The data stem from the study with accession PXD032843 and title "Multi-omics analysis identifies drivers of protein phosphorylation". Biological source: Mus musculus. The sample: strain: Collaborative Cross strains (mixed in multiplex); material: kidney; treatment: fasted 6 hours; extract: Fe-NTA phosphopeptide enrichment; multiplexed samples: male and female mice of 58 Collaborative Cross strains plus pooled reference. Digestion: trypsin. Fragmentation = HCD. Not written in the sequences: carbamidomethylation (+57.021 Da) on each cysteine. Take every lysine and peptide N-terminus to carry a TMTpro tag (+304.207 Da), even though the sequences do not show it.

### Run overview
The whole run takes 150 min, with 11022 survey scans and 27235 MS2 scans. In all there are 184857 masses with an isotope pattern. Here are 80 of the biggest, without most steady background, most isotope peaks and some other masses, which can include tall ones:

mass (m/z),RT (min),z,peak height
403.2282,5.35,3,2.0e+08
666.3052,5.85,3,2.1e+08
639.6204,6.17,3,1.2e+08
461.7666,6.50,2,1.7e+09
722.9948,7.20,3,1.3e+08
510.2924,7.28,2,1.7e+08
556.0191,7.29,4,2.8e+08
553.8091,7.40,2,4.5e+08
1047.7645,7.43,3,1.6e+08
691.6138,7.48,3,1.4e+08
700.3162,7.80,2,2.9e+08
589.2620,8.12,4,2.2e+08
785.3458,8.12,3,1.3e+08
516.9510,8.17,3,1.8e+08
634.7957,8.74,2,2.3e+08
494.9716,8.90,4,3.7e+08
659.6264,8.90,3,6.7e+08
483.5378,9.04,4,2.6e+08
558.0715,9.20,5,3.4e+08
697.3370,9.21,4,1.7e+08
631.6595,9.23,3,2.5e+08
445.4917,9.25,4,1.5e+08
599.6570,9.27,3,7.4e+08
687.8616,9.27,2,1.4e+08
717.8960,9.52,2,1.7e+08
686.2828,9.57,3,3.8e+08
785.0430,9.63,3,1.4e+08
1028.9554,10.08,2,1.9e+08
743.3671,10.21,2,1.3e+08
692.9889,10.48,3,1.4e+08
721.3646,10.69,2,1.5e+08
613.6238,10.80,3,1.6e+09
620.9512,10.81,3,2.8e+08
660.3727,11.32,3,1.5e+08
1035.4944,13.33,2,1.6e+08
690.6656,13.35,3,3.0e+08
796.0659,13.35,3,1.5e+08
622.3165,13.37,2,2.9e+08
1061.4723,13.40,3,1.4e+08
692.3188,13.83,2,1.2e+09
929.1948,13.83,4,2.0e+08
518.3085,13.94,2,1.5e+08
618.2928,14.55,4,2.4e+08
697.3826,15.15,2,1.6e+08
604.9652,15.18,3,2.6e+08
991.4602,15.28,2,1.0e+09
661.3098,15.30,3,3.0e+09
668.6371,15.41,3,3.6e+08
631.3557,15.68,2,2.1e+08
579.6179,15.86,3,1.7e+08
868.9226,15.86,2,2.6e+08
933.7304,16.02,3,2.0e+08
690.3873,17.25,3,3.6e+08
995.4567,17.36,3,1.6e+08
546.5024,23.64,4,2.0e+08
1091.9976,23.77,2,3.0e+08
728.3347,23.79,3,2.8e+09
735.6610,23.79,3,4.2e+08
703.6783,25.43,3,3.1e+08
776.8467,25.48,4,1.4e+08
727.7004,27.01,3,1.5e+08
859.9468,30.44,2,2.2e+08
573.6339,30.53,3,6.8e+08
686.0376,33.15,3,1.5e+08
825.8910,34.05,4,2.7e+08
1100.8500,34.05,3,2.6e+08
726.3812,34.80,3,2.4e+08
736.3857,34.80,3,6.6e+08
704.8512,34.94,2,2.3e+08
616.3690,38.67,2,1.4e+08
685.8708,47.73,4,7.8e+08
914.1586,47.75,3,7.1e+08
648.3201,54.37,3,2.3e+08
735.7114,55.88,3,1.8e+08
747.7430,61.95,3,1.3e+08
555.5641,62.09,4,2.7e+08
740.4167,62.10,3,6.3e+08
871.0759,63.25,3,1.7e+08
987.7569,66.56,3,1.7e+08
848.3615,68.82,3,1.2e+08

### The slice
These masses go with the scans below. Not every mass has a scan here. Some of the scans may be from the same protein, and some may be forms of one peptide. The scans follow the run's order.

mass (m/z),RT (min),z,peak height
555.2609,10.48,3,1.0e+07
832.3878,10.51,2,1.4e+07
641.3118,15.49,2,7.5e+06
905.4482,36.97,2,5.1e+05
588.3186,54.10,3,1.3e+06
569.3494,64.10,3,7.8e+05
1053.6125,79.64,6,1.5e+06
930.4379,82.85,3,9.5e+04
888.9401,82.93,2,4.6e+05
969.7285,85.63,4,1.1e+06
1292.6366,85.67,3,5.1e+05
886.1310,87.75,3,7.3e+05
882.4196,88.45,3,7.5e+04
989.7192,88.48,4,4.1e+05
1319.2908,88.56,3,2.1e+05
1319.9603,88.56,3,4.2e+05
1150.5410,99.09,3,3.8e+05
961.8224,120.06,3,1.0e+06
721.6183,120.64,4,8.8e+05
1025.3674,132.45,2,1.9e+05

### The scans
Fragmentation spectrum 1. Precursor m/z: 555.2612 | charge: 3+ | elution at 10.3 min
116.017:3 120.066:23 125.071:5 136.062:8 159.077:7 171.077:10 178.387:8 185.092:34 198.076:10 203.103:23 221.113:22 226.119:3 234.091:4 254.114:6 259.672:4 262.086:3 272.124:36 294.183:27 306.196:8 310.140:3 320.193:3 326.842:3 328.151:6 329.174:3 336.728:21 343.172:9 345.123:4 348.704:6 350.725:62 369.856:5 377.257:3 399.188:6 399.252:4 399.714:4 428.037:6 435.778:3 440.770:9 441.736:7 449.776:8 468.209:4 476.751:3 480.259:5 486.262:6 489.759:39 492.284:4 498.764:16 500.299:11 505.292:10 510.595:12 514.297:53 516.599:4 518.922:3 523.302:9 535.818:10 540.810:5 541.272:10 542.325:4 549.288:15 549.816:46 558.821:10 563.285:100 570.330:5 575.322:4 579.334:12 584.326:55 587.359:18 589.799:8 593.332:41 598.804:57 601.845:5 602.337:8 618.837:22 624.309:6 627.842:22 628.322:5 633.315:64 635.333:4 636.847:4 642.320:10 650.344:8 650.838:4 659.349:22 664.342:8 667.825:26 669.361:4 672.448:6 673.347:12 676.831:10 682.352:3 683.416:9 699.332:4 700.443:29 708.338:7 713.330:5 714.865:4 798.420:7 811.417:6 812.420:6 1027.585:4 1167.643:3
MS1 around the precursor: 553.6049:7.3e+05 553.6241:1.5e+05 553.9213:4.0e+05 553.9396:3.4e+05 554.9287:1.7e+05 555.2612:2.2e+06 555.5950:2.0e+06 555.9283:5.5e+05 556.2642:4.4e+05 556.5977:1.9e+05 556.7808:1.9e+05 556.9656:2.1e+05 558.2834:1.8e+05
Proposed sequence: RGS[Phospho]LPTEASCTT 0.99
Labelled peaks:
b7++ 563.285
b9-H2O++ 633.315
b4-H3PO4++ 350.725
b8++ 598.804
b7-H3PO4++ 514.297
b8-H3PO4++ 549.816
b9-H3PO4++ 593.332
b6-H2O++ 489.759
b4-H3PO4+ 700.443
b3-H3PO4++ 294.183
y2-H2O+ 203.103
y1+ 120.066
y2+ 221.113
b3-H3PO4+ 587.359
b6++ 498.764
b10-H3PO4++ 673.347
b9++ 642.320
b3++ 343.172
b6-H3PO4++ 449.776
b8-H2O++ 589.799
internal AS 159.077
b4+ 798.420
internal PTEA 399.188
internal PTE 328.151
b10-H2O++ 713.330
b4++ 399.714
internal CT-CO 234.091
b5-H3PO4++ 399.252
b2++ 259.672
b7-H3PO4+ 1027.585
internal PTE-H2O 310.140
internal CT 262.086

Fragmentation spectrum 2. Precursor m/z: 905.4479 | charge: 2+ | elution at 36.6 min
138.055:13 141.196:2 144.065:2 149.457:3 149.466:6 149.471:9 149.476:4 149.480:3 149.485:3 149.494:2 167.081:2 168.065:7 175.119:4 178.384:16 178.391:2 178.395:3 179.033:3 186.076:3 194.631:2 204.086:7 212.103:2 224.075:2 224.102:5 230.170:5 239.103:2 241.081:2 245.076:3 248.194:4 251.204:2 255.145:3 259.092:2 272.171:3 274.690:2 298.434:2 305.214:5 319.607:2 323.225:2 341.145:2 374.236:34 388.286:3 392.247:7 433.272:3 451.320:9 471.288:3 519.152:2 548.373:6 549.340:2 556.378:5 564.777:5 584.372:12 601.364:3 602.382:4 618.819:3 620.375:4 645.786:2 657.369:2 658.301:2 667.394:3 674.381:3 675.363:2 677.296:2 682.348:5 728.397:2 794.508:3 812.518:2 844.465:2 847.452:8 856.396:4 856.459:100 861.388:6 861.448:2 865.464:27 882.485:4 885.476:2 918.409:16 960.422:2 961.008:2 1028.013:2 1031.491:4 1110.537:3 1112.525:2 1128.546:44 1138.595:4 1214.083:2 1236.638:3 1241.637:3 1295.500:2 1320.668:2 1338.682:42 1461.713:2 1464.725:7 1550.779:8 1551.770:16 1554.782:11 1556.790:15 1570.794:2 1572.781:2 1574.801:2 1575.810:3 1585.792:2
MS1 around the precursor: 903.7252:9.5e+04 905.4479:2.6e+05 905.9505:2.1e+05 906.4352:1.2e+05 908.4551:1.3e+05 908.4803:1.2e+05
Proposed sequence: S[Phospho]PLPIGPSSCASPR 0.99
Labelled peaks:
prec-H3PO4++ 856.459
y11+ 1128.546
y13+ 1338.682
y9+ 918.409
b3-H3PO4+ 584.372
y8+ 861.388
intact tag 305.214
b3+ 682.348
y11++ 564.777
y1+ 175.119
y10+ 1031.491
b2-H3PO4+ 471.288
y11-H2O+ 1110.537
y12+ 1241.637
y2-NH3+ 255.145
y2+ 272.171
b5-H3PO4+ 794.508
y13-H2O+ 1320.668
y6+ 677.296

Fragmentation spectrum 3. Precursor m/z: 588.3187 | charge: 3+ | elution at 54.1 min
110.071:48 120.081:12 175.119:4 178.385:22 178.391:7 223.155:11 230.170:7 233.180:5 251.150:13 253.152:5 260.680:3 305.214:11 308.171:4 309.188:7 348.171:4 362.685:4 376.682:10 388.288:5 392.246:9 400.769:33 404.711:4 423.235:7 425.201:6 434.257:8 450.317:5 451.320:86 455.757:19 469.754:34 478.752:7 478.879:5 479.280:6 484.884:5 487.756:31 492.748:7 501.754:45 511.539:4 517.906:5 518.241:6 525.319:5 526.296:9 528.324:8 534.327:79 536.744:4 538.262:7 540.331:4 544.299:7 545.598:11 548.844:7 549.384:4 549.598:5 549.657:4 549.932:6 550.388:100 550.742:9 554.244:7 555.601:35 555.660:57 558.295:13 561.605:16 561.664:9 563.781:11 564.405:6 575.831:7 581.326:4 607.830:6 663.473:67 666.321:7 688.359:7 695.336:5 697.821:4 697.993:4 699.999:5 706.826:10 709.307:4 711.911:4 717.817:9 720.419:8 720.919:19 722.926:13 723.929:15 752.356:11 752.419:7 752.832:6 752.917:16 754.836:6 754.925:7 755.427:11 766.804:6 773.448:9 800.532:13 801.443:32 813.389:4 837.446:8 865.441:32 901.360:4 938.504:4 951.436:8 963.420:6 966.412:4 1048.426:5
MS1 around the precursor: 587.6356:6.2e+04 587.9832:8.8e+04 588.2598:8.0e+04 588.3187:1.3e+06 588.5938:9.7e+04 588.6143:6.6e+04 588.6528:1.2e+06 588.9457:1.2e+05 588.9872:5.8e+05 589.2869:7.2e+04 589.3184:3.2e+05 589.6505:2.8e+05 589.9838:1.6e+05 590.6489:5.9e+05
Proposed sequence: SSM[Oxidation]S[Phospho]GLHLVK 0.85 / SS[Phospho]M[Oxidation]SGLHLVK 0.10
These differ only in where the modification sits.
Labelled peaks for the first candidate:
y2+ 550.388
y1+ 451.320
y3+ 663.473
prec-H3PO4+++ 555.660
imm H 110.071
b7-H3PO4++ 501.754
y4++ 400.769
b6-H3PO4+ 865.441
b8-H3PO4++ 558.295
internal LH 251.150
y4+ 800.532
b5-H3PO4+ 752.356
internal LH-CO 223.155
intact tag 305.214
b7++ 550.742
b1+ 392.246
b6+ 963.420
b9-H3PO4++ 607.830
b2+ 479.280
b4-H3PO4+ 695.336
internal GLH 308.171

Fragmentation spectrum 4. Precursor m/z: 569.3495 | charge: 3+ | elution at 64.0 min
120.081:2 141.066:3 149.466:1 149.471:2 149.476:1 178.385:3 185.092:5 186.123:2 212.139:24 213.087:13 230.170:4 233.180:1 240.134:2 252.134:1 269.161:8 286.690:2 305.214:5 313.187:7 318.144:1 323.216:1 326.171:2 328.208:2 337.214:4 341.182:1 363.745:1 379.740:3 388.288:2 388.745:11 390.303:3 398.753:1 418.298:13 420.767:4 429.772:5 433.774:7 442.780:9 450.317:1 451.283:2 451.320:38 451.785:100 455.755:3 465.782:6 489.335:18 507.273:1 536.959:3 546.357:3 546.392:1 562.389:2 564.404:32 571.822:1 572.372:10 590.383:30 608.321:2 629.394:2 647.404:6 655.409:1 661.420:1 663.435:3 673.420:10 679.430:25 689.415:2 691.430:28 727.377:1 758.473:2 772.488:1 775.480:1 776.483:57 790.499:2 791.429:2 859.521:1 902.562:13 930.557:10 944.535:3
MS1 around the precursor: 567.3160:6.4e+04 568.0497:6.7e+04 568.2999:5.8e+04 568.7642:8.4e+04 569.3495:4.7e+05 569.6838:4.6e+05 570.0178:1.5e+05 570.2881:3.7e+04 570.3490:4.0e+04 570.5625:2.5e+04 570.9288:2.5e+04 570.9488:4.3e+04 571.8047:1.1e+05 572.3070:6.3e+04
Proposed sequence: SPGLLGTPDLK 0.90
Labelled peaks:
y4+ 776.483
y1+ 451.320
y2+ 564.404
y3+ 679.430
a7+ 902.562
y4++ 388.745
b7+ 930.557
intact tag 305.214
y4-H2O++ 379.740
y4-H2O+ 758.473
internal PDL 326.171
y3-H2O+ 661.420
y2-H2O+ 546.392
b5+ 772.488
y5-H2O+ 859.521

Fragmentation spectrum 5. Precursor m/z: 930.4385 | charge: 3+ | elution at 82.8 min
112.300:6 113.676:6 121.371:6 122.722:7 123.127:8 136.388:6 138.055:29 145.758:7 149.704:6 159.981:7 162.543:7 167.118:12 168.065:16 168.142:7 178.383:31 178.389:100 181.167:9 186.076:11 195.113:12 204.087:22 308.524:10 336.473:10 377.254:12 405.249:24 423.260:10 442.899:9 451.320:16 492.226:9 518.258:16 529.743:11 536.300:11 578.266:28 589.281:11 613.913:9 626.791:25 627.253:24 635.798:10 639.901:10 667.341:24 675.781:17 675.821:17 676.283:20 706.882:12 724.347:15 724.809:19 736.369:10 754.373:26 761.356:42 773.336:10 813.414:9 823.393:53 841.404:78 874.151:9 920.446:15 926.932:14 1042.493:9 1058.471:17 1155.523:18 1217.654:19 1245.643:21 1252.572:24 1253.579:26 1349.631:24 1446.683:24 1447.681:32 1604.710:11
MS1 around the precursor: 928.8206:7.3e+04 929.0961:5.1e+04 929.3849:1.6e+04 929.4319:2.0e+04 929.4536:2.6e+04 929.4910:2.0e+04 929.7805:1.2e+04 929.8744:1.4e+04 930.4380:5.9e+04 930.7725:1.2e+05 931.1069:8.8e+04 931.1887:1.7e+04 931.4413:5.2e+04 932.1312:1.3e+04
Proposed sequence: GSSMSSPPPLPPPPPMS[Phospho]PSWSER 0.90
Labelled peaks:
b6+ 841.404
b6-H2O+ 823.393
y6+ 761.356
y13-H3PO4+ isotope 1447.681
y10-H3PO4++ 578.266
b5+ 754.373
y11-H3PO4+ isotope 1253.579
y11-H3PO4++ 626.791
internal PPPL 405.249
b4+ 667.341
y12-H3PO4+ 1349.631
y10++ 627.253
y11-H3PO4+ 1252.572
y13-H3PO4+ 1446.683
b10+ 1245.643
y11++ isotope 676.283
a10+ 1217.654
y10-H3PO4+ 1155.523
y11++ 675.781
y9-H3PO4+ 1058.471
b7-H2O+ 920.446
internal PP-CO 167.118
internal PP 195.113
y9-H3PO4++ 529.743
b3+ 536.300
a6+ 813.414

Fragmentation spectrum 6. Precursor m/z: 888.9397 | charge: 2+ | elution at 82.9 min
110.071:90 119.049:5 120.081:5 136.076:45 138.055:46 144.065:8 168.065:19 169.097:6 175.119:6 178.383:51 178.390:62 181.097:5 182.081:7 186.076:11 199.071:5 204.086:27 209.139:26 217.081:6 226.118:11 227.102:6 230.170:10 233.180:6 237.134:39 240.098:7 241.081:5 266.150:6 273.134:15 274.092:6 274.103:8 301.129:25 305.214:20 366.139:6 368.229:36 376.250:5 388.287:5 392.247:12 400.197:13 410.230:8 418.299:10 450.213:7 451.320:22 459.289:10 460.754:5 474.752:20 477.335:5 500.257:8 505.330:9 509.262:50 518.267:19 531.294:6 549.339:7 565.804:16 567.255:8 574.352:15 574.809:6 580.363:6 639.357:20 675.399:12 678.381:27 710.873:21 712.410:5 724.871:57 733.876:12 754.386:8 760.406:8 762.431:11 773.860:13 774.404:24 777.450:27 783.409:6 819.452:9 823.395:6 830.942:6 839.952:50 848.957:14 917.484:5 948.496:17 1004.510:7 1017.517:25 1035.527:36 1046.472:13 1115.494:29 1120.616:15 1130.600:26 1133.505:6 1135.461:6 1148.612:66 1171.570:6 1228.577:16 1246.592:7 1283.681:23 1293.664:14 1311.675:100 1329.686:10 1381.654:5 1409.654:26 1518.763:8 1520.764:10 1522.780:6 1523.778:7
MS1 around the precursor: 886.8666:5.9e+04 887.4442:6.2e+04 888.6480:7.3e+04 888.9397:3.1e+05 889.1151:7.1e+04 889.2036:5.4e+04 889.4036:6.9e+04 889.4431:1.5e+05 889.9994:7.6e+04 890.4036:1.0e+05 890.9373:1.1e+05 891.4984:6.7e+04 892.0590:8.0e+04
Proposed sequence: SLS[Phospho]TSGESLYHVL 0.90 / SLST[Phospho]SGESLYHVL 0.10
These differ only in where the modification sits.
Labelled peaks for the first candidate:
b10-H3PO4+ 1311.675
imm H 110.071
b9-H3PO4+ 1148.612
b11-H3PO4++ 724.871
prec-H3PO4++ 839.952
imm Y 136.076
internal HV 237.134
y3+ 368.229
b8-H3PO4+ 1035.527
b8-H2O+ 1115.494
b10+ 1409.654
internal HV-CO 209.139
internal YH 301.129
b12-H3PO4++ 774.404
intact tag 305.214
b7-H3PO4+ 948.496
b9-H2O+ 1228.577
internal YH-CO 273.134
b3-H3PO4+ 574.352
b7+ 1046.472
internal YHV 400.197
b11++ 773.860
b1+ 392.247
b4-H3PO4+ 675.399
b5-H3PO4+ 762.431
b6-H3PO4+ 819.452
b2+ 505.330
internal SGE 274.103
b9+ 1246.592
y9+ 1004.510
b12++ 823.395
b8+ 1133.505
y4+ 531.294
internal ES 217.081
internal ES-H2O 199.071
a10+ 1381.654
a2+ 477.335

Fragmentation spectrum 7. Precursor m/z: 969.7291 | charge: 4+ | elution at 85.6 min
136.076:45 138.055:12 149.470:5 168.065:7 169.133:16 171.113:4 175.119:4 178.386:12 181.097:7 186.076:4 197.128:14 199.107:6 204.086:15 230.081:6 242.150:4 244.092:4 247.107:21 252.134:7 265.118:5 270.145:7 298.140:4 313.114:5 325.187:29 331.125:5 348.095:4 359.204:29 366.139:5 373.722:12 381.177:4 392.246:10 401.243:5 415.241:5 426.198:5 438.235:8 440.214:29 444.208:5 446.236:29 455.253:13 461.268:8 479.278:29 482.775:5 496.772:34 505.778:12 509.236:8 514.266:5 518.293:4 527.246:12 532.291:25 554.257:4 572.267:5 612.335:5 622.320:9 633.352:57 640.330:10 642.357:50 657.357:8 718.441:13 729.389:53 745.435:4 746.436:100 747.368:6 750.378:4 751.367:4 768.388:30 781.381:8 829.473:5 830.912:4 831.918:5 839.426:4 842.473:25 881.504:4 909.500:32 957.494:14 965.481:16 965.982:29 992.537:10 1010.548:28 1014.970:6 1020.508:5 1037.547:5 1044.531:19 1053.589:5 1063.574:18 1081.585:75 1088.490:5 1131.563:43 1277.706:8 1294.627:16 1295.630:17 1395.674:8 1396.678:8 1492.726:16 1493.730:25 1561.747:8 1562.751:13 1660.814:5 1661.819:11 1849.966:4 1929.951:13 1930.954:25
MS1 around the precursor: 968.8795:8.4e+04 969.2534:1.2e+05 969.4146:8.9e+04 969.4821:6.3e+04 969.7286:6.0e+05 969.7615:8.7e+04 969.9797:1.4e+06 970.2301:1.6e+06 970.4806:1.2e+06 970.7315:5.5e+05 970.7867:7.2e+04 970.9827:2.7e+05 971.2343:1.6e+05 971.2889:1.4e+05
Proposed sequence: SSPGLYTAPVQDSLQPTAVS[Phospho]PTYSSDISPVSPSR 0.98
Labelled peaks:
b5+ 746.436
b8+ 1081.585
b4+ 633.352
y7+ 729.389
y6+ 642.357
imm Y 136.076
y11+ 1131.563
b6+ 909.500
internal PVQD 440.214
internal PVQ 325.187
b2+ 479.278
y3+ 359.204
y4+ 446.236
b7+ 1010.548
y8+ 842.473
y19-H3PO4+ isotope 1930.954
y14+ isotope 1493.730
internal YT-H2O 247.107
y10+ 1044.531
b8-H2O+ 1063.574
y12+ isotope 1295.630
internal PV-CO 169.133
y14+ 1492.726
y12+ 1294.627
y9+ 957.494
internal PV 197.128
y19-H3PO4+ 1929.951
a5+ 718.441
y15-H3PO4+ isotope 1562.751
internal PVQDS 527.246
b1+ 392.246
internal PVQDSL 640.330
b7-H2O+ 992.537
y13+ isotope 1396.678
y13+ 1395.674
y15-H3PO4++ 781.381
b2-H2O+ 461.268
b10+ 1277.706
y15-H3PO4+ 1561.747
internal TAP-H2O 252.134
internal PT-H2O 181.097
internal TAP 270.145
internal PT 199.107
internal QDSL 444.208
internal QDS 331.125
a8+ 1053.589
internal QDS-H2O 313.114
y16-H3PO4+ 1660.814
internal YT 265.118
internal LQ 242.150
y1+ 175.119
internal GL 171.113
a6+ 881.504
internal QD 244.092
y16-H3PO4++ 830.912

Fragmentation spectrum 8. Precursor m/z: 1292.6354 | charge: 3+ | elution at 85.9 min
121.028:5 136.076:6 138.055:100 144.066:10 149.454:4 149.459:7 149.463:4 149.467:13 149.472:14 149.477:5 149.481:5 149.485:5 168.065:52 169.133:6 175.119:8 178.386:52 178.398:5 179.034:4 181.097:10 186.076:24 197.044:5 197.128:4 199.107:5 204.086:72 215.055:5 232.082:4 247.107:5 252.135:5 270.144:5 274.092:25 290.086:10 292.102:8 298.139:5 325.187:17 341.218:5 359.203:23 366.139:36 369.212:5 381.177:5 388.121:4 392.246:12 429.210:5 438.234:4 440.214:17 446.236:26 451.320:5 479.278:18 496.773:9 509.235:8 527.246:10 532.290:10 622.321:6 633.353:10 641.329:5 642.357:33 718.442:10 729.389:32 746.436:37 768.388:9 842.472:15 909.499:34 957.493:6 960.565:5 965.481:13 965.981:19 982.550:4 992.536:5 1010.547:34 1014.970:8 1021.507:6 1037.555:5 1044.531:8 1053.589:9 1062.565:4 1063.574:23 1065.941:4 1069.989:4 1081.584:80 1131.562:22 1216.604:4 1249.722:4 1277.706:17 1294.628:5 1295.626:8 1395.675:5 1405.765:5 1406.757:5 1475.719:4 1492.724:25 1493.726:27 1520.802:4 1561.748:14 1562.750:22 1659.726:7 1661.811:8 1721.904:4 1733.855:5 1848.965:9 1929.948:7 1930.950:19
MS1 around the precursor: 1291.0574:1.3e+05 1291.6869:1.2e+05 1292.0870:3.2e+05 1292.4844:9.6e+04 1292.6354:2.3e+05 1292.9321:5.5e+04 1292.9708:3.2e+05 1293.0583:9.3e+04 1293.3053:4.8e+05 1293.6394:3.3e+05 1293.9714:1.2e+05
Same neutral mass as scan 7, at another charge and at about the same time. The peaks in common include that scan's y7+, y8+, y9+, y10+, y11+, y12+, y13+ and y14+.
Proposed sequence: SSPGLYTAPVQDSLQPTAVS[Phospho]PTYSSDISPVSPSR 0.95
Labelled peaks:
b8+ 1081.584
b5+ 746.436
b6+ 909.499
b7+ 1010.547
y6+ 642.357
y7+ 729.389
y14+ isotope 1493.726
y4+ 446.236
y14+ 1492.724
b8-H2O+ 1063.574
y3+ 359.203
y11+ 1131.562
y15-H3PO4+ isotope 1562.750
y19-H3PO4++ isotope 965.981
b2+ 479.278
b10+ 1277.706
internal PVQ 325.187
internal PVQD 440.214
y8+ 842.472
y15-H3PO4+ 1561.748
y19-H3PO4++ 965.481
b1+ 392.246
b4+ 633.353
internal PVQDS 527.246
a5+ 718.442
internal PT-H2O 181.097
b15+ 1848.965
a8+ 1053.589
y1+ 175.119
y10+ 1044.531
y12+ isotope 1295.626
y19-H3PO4+ 1929.948
y15+ 1659.726
y9+ 957.493
internal PV-CO 169.133
imm Y 136.076
internal TAPV 369.212
internal TAP 270.144
y12+ 1294.628
internal PT 199.107
y13+ 1395.675
b11+ isotope 1406.757
b7-H2O+ 992.536
internal TAP-H2O 252.135
y4-NH3+ 429.210
b11+ 1405.765
b12+ 1520.802
a7+ 982.550
internal PV 197.128
y20-NH3++ 1069.989
a10+ 1249.722

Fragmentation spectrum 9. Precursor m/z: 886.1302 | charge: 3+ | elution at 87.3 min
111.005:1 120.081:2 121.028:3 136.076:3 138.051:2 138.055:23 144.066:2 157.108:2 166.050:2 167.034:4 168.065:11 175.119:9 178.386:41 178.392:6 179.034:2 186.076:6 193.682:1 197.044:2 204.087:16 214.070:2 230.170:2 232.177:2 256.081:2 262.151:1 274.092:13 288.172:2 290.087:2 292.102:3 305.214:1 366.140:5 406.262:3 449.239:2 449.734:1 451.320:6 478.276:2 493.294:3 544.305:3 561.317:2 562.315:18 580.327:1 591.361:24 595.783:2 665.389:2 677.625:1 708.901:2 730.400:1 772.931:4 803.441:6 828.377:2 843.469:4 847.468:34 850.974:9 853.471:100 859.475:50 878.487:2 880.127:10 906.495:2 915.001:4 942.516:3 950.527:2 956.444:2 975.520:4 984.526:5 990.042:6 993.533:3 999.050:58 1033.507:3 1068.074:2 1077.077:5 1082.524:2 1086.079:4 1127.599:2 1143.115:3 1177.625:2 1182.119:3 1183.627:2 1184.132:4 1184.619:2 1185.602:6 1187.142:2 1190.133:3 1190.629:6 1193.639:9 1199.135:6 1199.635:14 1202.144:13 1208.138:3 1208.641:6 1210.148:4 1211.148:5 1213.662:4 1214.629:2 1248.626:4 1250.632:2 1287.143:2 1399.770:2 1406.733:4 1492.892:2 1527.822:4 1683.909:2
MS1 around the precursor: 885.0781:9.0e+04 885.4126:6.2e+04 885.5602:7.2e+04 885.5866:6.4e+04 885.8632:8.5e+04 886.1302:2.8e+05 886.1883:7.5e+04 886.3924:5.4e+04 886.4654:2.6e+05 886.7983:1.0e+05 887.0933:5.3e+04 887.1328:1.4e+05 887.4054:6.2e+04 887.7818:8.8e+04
Proposed sequence: TSS[Phospho]PAQGVGASVSALRPDLGFVR 0.99
Labelled peaks:
prec-H3PO4+++ 853.471
y20++ 999.050
y5+ 591.361
b3-H3PO4+ 562.315
prec-H2O+++ 880.127
y17++ 850.974
y1+ 175.119
y20-H2O++ 990.042
y7+ 803.441
y22-H3PO4++ 1077.077
b18-H3PO4++ 984.526
y15-NH3+ 1527.822
y18++ 915.001
y11-NH3+ 1213.662
y15++ 772.931
b18++ 1033.507
b1+ 406.262
b2+ 493.294
y8-NH3+ 942.516
b21-H3PO4++ 1143.115
b6+ 956.444
y17-NH3+ 1683.909
b5+ 828.377
y19++ 950.527
b16-H3PO4++ 878.487
y18-NH3++ 906.495
y13-NH3+ 1399.770
y13++ 708.901
y12++ 665.389
y1-H2O+ 157.108
imm F 120.081
y4+ 478.276
intact tag 305.214
b5-H3PO4+ 730.400

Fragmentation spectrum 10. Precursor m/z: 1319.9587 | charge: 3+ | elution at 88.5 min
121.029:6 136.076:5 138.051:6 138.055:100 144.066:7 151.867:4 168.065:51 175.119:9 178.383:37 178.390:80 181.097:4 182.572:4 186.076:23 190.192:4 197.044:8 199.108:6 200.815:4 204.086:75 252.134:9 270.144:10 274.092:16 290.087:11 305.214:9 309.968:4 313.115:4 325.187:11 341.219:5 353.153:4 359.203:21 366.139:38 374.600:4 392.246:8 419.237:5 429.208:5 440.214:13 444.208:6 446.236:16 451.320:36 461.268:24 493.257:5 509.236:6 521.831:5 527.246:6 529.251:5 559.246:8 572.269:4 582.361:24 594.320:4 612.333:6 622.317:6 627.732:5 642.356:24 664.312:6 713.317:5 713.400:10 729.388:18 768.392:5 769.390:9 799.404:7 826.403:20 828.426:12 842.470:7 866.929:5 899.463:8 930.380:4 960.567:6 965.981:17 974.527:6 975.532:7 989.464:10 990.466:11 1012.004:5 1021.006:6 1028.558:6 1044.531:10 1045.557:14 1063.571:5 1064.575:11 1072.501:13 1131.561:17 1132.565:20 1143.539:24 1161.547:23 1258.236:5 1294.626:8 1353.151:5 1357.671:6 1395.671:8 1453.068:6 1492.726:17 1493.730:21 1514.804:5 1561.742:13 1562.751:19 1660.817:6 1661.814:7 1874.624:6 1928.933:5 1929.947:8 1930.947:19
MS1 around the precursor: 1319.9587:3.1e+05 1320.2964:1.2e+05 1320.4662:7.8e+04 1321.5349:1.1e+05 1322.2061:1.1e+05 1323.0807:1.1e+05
Proposed sequence: SS[Phospho]PGLYTAPVQDSLQPTAVS[Phospho]PTYSSDISPVSPSR picked at isotope +2 0.90 / SS[Phospho]PGLYTAPVQDS[Phospho]LQPTAVSPTYSSDISPVSPSR picked at isotope +2 0.05
These differ only in where the modification sits.
Labelled peaks for the first candidate:
b8-H2O+ 1143.539
y6+ 642.356
b2-H3PO4+ 461.268
b8+ 1161.547
y3+ 359.203
y14+ isotope 1493.730
y11+ isotope 1132.565
b5+ 826.403
y19-H3PO4+ isotope 1930.947
y15-H3PO4+ isotope 1562.751
y7+ 729.388
y14+ 1492.726
y11+ 1131.561
y4+ 446.236
internal PVQD 440.214
b7-H2O+ 1072.501
y15-H3PO4+ 1561.742
b6+ isotope 990.466
internal PVQ 325.187
b8-H3PO4+ isotope 1064.575
b6+ 989.464
internal TAP 270.144
y10+ 1044.531
y1+ 175.119
intact tag 305.214
internal TAP-H2O 252.134
y13+ 1395.671
b1+ 392.246
y12+ 1294.626
y19-H3PO4+ 1929.947
b2+ 559.246
y16-H3PO4+ isotope 1661.814
y8+ 842.470
b10+ 1357.671
y16-H3PO4+ 1660.817
internal PVQDS 527.246
internal QDSL 444.208
b8-H3PO4+ 1063.571
b15+ 1928.933
y4-NH3+ 429.208
b4+ 713.317
imm Y 136.076

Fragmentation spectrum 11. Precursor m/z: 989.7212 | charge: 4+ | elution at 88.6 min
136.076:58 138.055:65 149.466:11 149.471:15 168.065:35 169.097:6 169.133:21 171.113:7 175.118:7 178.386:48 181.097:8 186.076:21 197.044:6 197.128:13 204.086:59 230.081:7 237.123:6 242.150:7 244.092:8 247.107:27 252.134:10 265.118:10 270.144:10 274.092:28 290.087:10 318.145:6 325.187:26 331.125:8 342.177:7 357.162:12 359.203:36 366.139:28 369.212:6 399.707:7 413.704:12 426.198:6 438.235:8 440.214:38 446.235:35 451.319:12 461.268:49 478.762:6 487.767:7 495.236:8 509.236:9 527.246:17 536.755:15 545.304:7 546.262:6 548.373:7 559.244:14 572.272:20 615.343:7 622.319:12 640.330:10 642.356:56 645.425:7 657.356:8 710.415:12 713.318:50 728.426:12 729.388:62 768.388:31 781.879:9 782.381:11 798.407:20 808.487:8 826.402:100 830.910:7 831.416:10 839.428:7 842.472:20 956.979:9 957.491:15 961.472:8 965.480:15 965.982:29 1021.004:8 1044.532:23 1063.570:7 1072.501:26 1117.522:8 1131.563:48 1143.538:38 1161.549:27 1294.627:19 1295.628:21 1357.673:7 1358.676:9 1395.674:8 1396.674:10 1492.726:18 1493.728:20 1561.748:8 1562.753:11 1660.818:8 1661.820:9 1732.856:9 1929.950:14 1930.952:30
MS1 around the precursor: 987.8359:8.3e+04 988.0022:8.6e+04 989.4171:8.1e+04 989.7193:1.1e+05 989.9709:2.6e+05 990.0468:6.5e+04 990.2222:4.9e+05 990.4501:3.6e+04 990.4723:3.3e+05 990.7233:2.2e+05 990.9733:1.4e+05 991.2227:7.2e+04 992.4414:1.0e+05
Compared with scan 7, this peptide measures about 79.97 Da heavier. Recurring here: scan 7's y7+, y8+, y9+, y10+, y11+, y12+, y13+ and y14+. Moved by the same mass: scan 7's b2+ to 559.244, b4+ to 713.318, b5+ to 826.402, b8+ to 1161.549, b10+ to 1357.673.
Proposed sequence: SS[Phospho]PGLYTAPVQDSLQPTAVS[Phospho]PTYSSDISPVSPSR 0.85 / S[Phospho]SPGLYTAPVQDSLQPTAVS[Phospho]PTYSSDISPVSPSR 0.10
These differ only in where the modification sits.
Labelled peaks for the first candidate:
b5+ 826.402
y7+ 729.388
imm Y 136.076
y6+ 642.356
b4+ 713.318
b2-H3PO4+ 461.268
y11+ 1131.563
internal PVQD 440.214
b8-H2O+ 1143.538
y3+ 359.203
y4+ 446.235
y19-H3PO4+ isotope 1930.952
y19-H3PO4++ isotope 965.982
b8+ 1161.549
internal YT-H2O 247.107
b7-H2O+ 1072.501
internal PVQ 325.187
y10+ 1044.532
internal PV-CO 169.133
y12+ isotope 1295.628
y14+ isotope 1493.728
y8+ 842.472
a5+ 798.407
y12+ 1294.627
y14+ 1492.726
internal PVQDS 527.246
y19-H3PO4++ 965.480
y9+ 957.491
y19-H3PO4+ 1929.950
b2+ 559.244
internal PV 197.128
b5-H3PO4+ 728.426
y15-H3PO4+ isotope 1562.753
y16-H3PO4++ isotope 831.416
y13+ isotope 1396.674
internal TAP-H2O 252.134
internal YT 265.118
internal TAP 270.144
internal PVQDSL 640.330
y16-H3PO4+ isotope 1661.820
b10+ isotope 1358.676
y15-H3PO4+ 1561.748
y13+ 1395.674
internal QDS 331.125
internal QD 244.092
y16-H3PO4+ 1660.818
internal GL 171.113
y5+ 545.304
y16-H3PO4++ 830.910
y3-NH3+ 342.177
y1+ 175.118
b4-H3PO4+ 615.343
b8-H3PO4+ 1063.570
b10+ 1357.673
internal LQ 242.150
internal AP 169.097
internal YT-CO 237.123
internal TAPV 369.212

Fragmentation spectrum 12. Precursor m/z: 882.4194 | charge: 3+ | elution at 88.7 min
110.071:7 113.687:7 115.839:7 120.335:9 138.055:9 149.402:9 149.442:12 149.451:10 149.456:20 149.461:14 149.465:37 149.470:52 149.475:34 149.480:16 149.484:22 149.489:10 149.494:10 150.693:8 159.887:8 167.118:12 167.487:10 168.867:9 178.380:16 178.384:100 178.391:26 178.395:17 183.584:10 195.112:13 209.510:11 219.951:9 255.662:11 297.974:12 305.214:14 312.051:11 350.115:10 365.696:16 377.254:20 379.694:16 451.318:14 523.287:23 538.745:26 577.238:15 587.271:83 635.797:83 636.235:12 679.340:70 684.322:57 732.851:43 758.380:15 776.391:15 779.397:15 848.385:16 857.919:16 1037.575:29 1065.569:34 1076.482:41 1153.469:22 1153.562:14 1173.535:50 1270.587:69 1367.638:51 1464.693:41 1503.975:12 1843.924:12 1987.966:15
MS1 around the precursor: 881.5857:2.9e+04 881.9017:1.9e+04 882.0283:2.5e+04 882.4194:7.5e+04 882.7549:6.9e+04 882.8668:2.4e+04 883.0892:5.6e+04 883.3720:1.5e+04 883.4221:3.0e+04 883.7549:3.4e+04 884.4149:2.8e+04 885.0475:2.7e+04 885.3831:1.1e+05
Proposed sequence: SMSS[Phospho]PPPLPPPPPMSPSWSER 0.65 / SMS[Phospho]SPPPLPPPPPMSPSWSER 0.25
These differ only in where the modification sits.
Labelled peaks for the first candidate:
y11++ 635.797
y10++ 587.271
b4-H3PO4+ 679.340
y11+ 1270.587
y12++ 684.322
y12+ 1367.638
y10+ 1173.535
y13++ 732.851
y13+ 1464.693
y9+ 1076.482
y9++ 538.745
b2+ 523.287
y7+ 848.385
b5-H3PO4+ 776.391
intact tag 305.214
internal PP 195.112
internal PP-CO 167.118

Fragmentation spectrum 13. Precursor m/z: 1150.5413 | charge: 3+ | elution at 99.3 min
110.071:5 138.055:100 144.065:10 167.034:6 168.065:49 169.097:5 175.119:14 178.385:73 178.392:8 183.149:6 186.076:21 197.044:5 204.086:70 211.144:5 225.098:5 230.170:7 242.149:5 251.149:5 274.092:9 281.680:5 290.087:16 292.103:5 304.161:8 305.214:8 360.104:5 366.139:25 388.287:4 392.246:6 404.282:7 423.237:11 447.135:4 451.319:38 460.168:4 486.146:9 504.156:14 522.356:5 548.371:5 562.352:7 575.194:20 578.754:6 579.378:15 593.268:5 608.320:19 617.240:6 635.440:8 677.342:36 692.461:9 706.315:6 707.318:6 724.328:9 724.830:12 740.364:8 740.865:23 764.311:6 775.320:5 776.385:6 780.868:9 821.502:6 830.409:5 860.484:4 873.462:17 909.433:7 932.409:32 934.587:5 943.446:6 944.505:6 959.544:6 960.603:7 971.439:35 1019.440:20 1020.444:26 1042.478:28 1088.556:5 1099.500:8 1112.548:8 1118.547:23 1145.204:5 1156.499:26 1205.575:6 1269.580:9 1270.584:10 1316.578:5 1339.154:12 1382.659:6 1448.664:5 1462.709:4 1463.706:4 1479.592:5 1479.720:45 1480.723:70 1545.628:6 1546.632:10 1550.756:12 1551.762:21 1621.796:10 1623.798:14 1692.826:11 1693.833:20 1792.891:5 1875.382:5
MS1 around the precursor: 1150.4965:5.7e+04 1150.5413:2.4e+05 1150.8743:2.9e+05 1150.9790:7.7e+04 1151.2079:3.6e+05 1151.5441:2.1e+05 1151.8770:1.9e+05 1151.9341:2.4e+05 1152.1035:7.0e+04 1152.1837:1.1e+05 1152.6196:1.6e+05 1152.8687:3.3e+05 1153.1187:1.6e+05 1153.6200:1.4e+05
Proposed sequence: STDS[Phospho]PVAGSEDDLVAAAPLLHSPEWSEER 0.99
Labelled peaks:
y12+ isotope 1480.723
y12+ 1479.720
b4-H3PO4+ 677.342
b6+ 971.439
y7+ 932.409
b7+ 1042.478
y9+ 1156.499
y8+ isotope 1020.444
y13+ isotope 1551.762
y15+ isotope 1693.833
y8+ 1019.440
b3+ 608.320
b6-H3PO4+ 873.462
y1+ 175.119
y13+ 1550.756
y15+ 1692.826
b12+ isotope 1546.632
y10+ isotope 1270.584
y14+ 1621.796
y10+ 1269.580
b8+ 1099.500
intact tag 305.214
y2+ 304.161
y12++ 740.364
y9++ 578.754
b12+ 1545.628
y5+ 706.315
b7-H3PO4+ 944.505
b1+ 392.246
a6+ 943.446
y11+ 1382.659
imm H 110.071
internal VAA 242.149
internal EDD 360.104
b4+ 775.320
b9-H3PO4+ 1088.556
internal SEDD 447.135

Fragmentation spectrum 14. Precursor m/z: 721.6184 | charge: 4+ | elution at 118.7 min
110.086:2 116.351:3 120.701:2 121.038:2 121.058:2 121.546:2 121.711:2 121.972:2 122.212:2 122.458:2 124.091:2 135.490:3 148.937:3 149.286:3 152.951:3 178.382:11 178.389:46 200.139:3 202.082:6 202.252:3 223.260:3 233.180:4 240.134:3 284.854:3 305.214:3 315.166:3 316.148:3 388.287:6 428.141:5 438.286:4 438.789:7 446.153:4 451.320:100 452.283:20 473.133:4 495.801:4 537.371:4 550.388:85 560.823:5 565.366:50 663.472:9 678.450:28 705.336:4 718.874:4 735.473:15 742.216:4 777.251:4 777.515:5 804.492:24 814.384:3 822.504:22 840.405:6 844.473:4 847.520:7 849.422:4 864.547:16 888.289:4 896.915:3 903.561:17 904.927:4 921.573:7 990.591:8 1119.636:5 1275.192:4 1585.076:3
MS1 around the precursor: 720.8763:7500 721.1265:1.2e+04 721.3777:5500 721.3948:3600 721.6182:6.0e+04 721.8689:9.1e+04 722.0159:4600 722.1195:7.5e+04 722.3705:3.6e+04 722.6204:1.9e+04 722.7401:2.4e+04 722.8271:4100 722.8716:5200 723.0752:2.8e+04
Proposed sequence: FIIGSVS[Phospho]EDNSEDEISNLVK 0.85 / FIIGSVSEDNS[Phospho]EDEISNLVK 0.10
These differ only in where the modification sits.
Labelled peaks for the first candidate:
y1+ 451.320
y2+ 550.388
b2+ 565.366
b3+ 678.450
b5-H2O+ 804.492
b5+ 822.504
b1+ 452.283
b6-H2O+ 903.561
y5+ 864.547
b4+ 735.473
y3+ 663.472
b7-H3PO4+ 990.591
y5-NH3+ 847.520
b6+ 921.573
internal NS 202.082
y4+ 777.515
b8-H3PO4+ 1119.636
internal EDNS 446.153
a2+ 537.371
internal ISN 315.166
intact tag 305.214

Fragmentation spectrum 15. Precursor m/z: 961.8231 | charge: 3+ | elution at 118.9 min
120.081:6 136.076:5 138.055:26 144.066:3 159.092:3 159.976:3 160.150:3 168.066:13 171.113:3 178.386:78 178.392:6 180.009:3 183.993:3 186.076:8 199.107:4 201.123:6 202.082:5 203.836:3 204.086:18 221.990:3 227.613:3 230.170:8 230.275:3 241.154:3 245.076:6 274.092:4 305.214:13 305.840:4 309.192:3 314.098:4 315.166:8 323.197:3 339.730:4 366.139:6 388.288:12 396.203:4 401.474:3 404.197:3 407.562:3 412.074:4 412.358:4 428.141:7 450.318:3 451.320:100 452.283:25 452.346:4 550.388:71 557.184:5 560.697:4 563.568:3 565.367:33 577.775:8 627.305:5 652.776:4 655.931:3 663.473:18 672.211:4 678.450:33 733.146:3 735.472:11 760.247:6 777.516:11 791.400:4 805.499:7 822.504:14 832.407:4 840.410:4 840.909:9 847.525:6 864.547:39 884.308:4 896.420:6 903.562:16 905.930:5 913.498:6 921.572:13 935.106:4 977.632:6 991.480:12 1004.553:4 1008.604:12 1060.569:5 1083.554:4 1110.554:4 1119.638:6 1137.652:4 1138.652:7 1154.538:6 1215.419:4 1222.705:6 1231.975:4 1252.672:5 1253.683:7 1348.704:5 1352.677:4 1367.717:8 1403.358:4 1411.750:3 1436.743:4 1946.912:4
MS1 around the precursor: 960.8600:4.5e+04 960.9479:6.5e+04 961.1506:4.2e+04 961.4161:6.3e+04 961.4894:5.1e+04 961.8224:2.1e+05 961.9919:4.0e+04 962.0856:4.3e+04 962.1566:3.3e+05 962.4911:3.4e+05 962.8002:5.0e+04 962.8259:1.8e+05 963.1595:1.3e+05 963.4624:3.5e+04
The same neutral mass as scan 14, in a different charge state and at about the same time. A modification may sit on another residue here, which would move the fragments between the two sites. The peaks in common include scan 14's b4+, b5+, b6+, y1+, y2+, y3+, y4+ and y5+.
Proposed sequence: FIIGSVSEDNS[Phospho]EDEISNLVK 0.99
Labelled peaks:
y1+ 451.320
y2+ 550.388
y5+ 864.547
b3+ 678.450
b2+ 565.367
b1+ 452.283
y3+ 663.473
b6-H2O+ 903.562
b5+ 822.504
b6+ 921.572
intact tag 305.214
b7+ 1008.604
b4+ 735.472
y4+ 777.516
internal ISN 315.166
b9+ isotope 1253.683
b8-H2O+ 1119.638
internal ED 245.076
y5-NH3+ 847.525
internal IS 201.123
y6+ 977.632
imm F 120.081
internal SN 202.082
b10-H2O+ 1348.704
b9+ 1252.672
internal S[Phospho]ED 412.074
b8+ 1137.652
internal IG 171.113

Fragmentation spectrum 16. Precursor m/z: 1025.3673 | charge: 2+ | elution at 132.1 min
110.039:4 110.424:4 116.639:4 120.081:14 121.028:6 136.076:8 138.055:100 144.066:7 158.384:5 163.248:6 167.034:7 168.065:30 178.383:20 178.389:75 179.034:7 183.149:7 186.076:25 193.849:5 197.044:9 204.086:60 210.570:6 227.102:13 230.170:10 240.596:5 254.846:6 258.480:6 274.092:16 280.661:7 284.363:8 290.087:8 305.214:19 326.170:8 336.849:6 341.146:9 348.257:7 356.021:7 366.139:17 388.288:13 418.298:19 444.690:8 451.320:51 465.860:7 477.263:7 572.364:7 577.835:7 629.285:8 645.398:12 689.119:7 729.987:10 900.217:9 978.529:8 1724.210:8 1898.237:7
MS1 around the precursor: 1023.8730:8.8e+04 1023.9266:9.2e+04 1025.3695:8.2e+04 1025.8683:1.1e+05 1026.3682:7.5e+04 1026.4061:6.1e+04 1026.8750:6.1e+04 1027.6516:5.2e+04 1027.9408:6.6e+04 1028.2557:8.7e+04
Proposed sequence: not identified

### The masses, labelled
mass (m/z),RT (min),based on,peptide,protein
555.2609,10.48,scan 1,RGS[Phospho]LPTEASCTT,Synpo (or a close relative)
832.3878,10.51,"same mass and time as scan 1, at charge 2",RGS[Phospho]LPTEASCTT,Synpo (or a close relative)
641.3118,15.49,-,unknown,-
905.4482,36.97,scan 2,S[Phospho]PLPIGPSSCASPR,Synpo (or a close relative)
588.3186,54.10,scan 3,SSM[Oxidation]S[Phospho]GLHLVK (site uncertain),Acaca
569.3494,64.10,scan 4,SPGLLGTPDLK,Mprip
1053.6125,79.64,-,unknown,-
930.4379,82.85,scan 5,GSSMSSPPPLPPPPPMS[Phospho]PSWSER,Synpo (or a close relative)
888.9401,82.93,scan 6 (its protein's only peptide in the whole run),SLS[Phospho]TSGESLYHVL (site uncertain),Dnajc5 (rests on one peptide)
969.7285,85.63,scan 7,SSPGLYTAPVQDSLQPTAVS[Phospho]PTYSSDISPVSPSR,Synpo (or a close relative)
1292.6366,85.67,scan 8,SSPGLYTAPVQDSLQPTAVS[Phospho]PTYSSDISPVSPSR,Synpo (or a close relative)
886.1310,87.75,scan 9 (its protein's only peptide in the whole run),TSS[Phospho]PAQGVGASVSALRPDLGFVR,Pllp (rests on one peptide)
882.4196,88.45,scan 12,SMSS[Phospho]PPPLPPPPPMSPSWSER (site uncertain),Synpo (or a close relative)
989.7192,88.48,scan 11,SS[Phospho]PGLYTAPVQDSLQPTAVS[Phospho]PTYSSDISPVSPSR (site uncertain),Synpo (or a close relative)
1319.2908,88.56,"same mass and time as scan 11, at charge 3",SS[Phospho]PGLYTAPVQDSLQPTAVS[Phospho]PTYSSDISPVSPSR (site uncertain),Synpo (or a close relative)
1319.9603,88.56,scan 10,SS[Phospho]PGLYTAPVQDSLQPTAVS[Phospho]PTYSSDISPVSPSR picked at isotope +2 (site uncertain),Synpo (or a close relative)
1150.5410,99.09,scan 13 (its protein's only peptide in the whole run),STDS[Phospho]PVAGSEDDLVAAAPLLHSPEWSEER,Bicc1 (rests on one peptide)
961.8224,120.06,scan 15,FIIGSVSEDNS[Phospho]EDEISNLVK,Acaca
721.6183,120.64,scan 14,FIIGSVS[Phospho]EDNSEDEISNLVK (site uncertain),Acaca
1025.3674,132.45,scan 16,unknown,-

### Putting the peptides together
- Scans 1, 2, 5, 7, 8, 10, 11 and 12: 5 peptides of Isoform 2 of Synaptopodin (Synpo, Q8CC35-2). These scans cover residues 624-657, 718-740, 824-837 and 890-901 of its 901 residues. Each could also come from a close relative.
- Scans 3, 14 and 15: 2 peptides of Acetyl-CoA carboxylase 1 (Acaca, Q5SWU9). These scans cover residues 19-38 and 76-85 of its 2345 residues.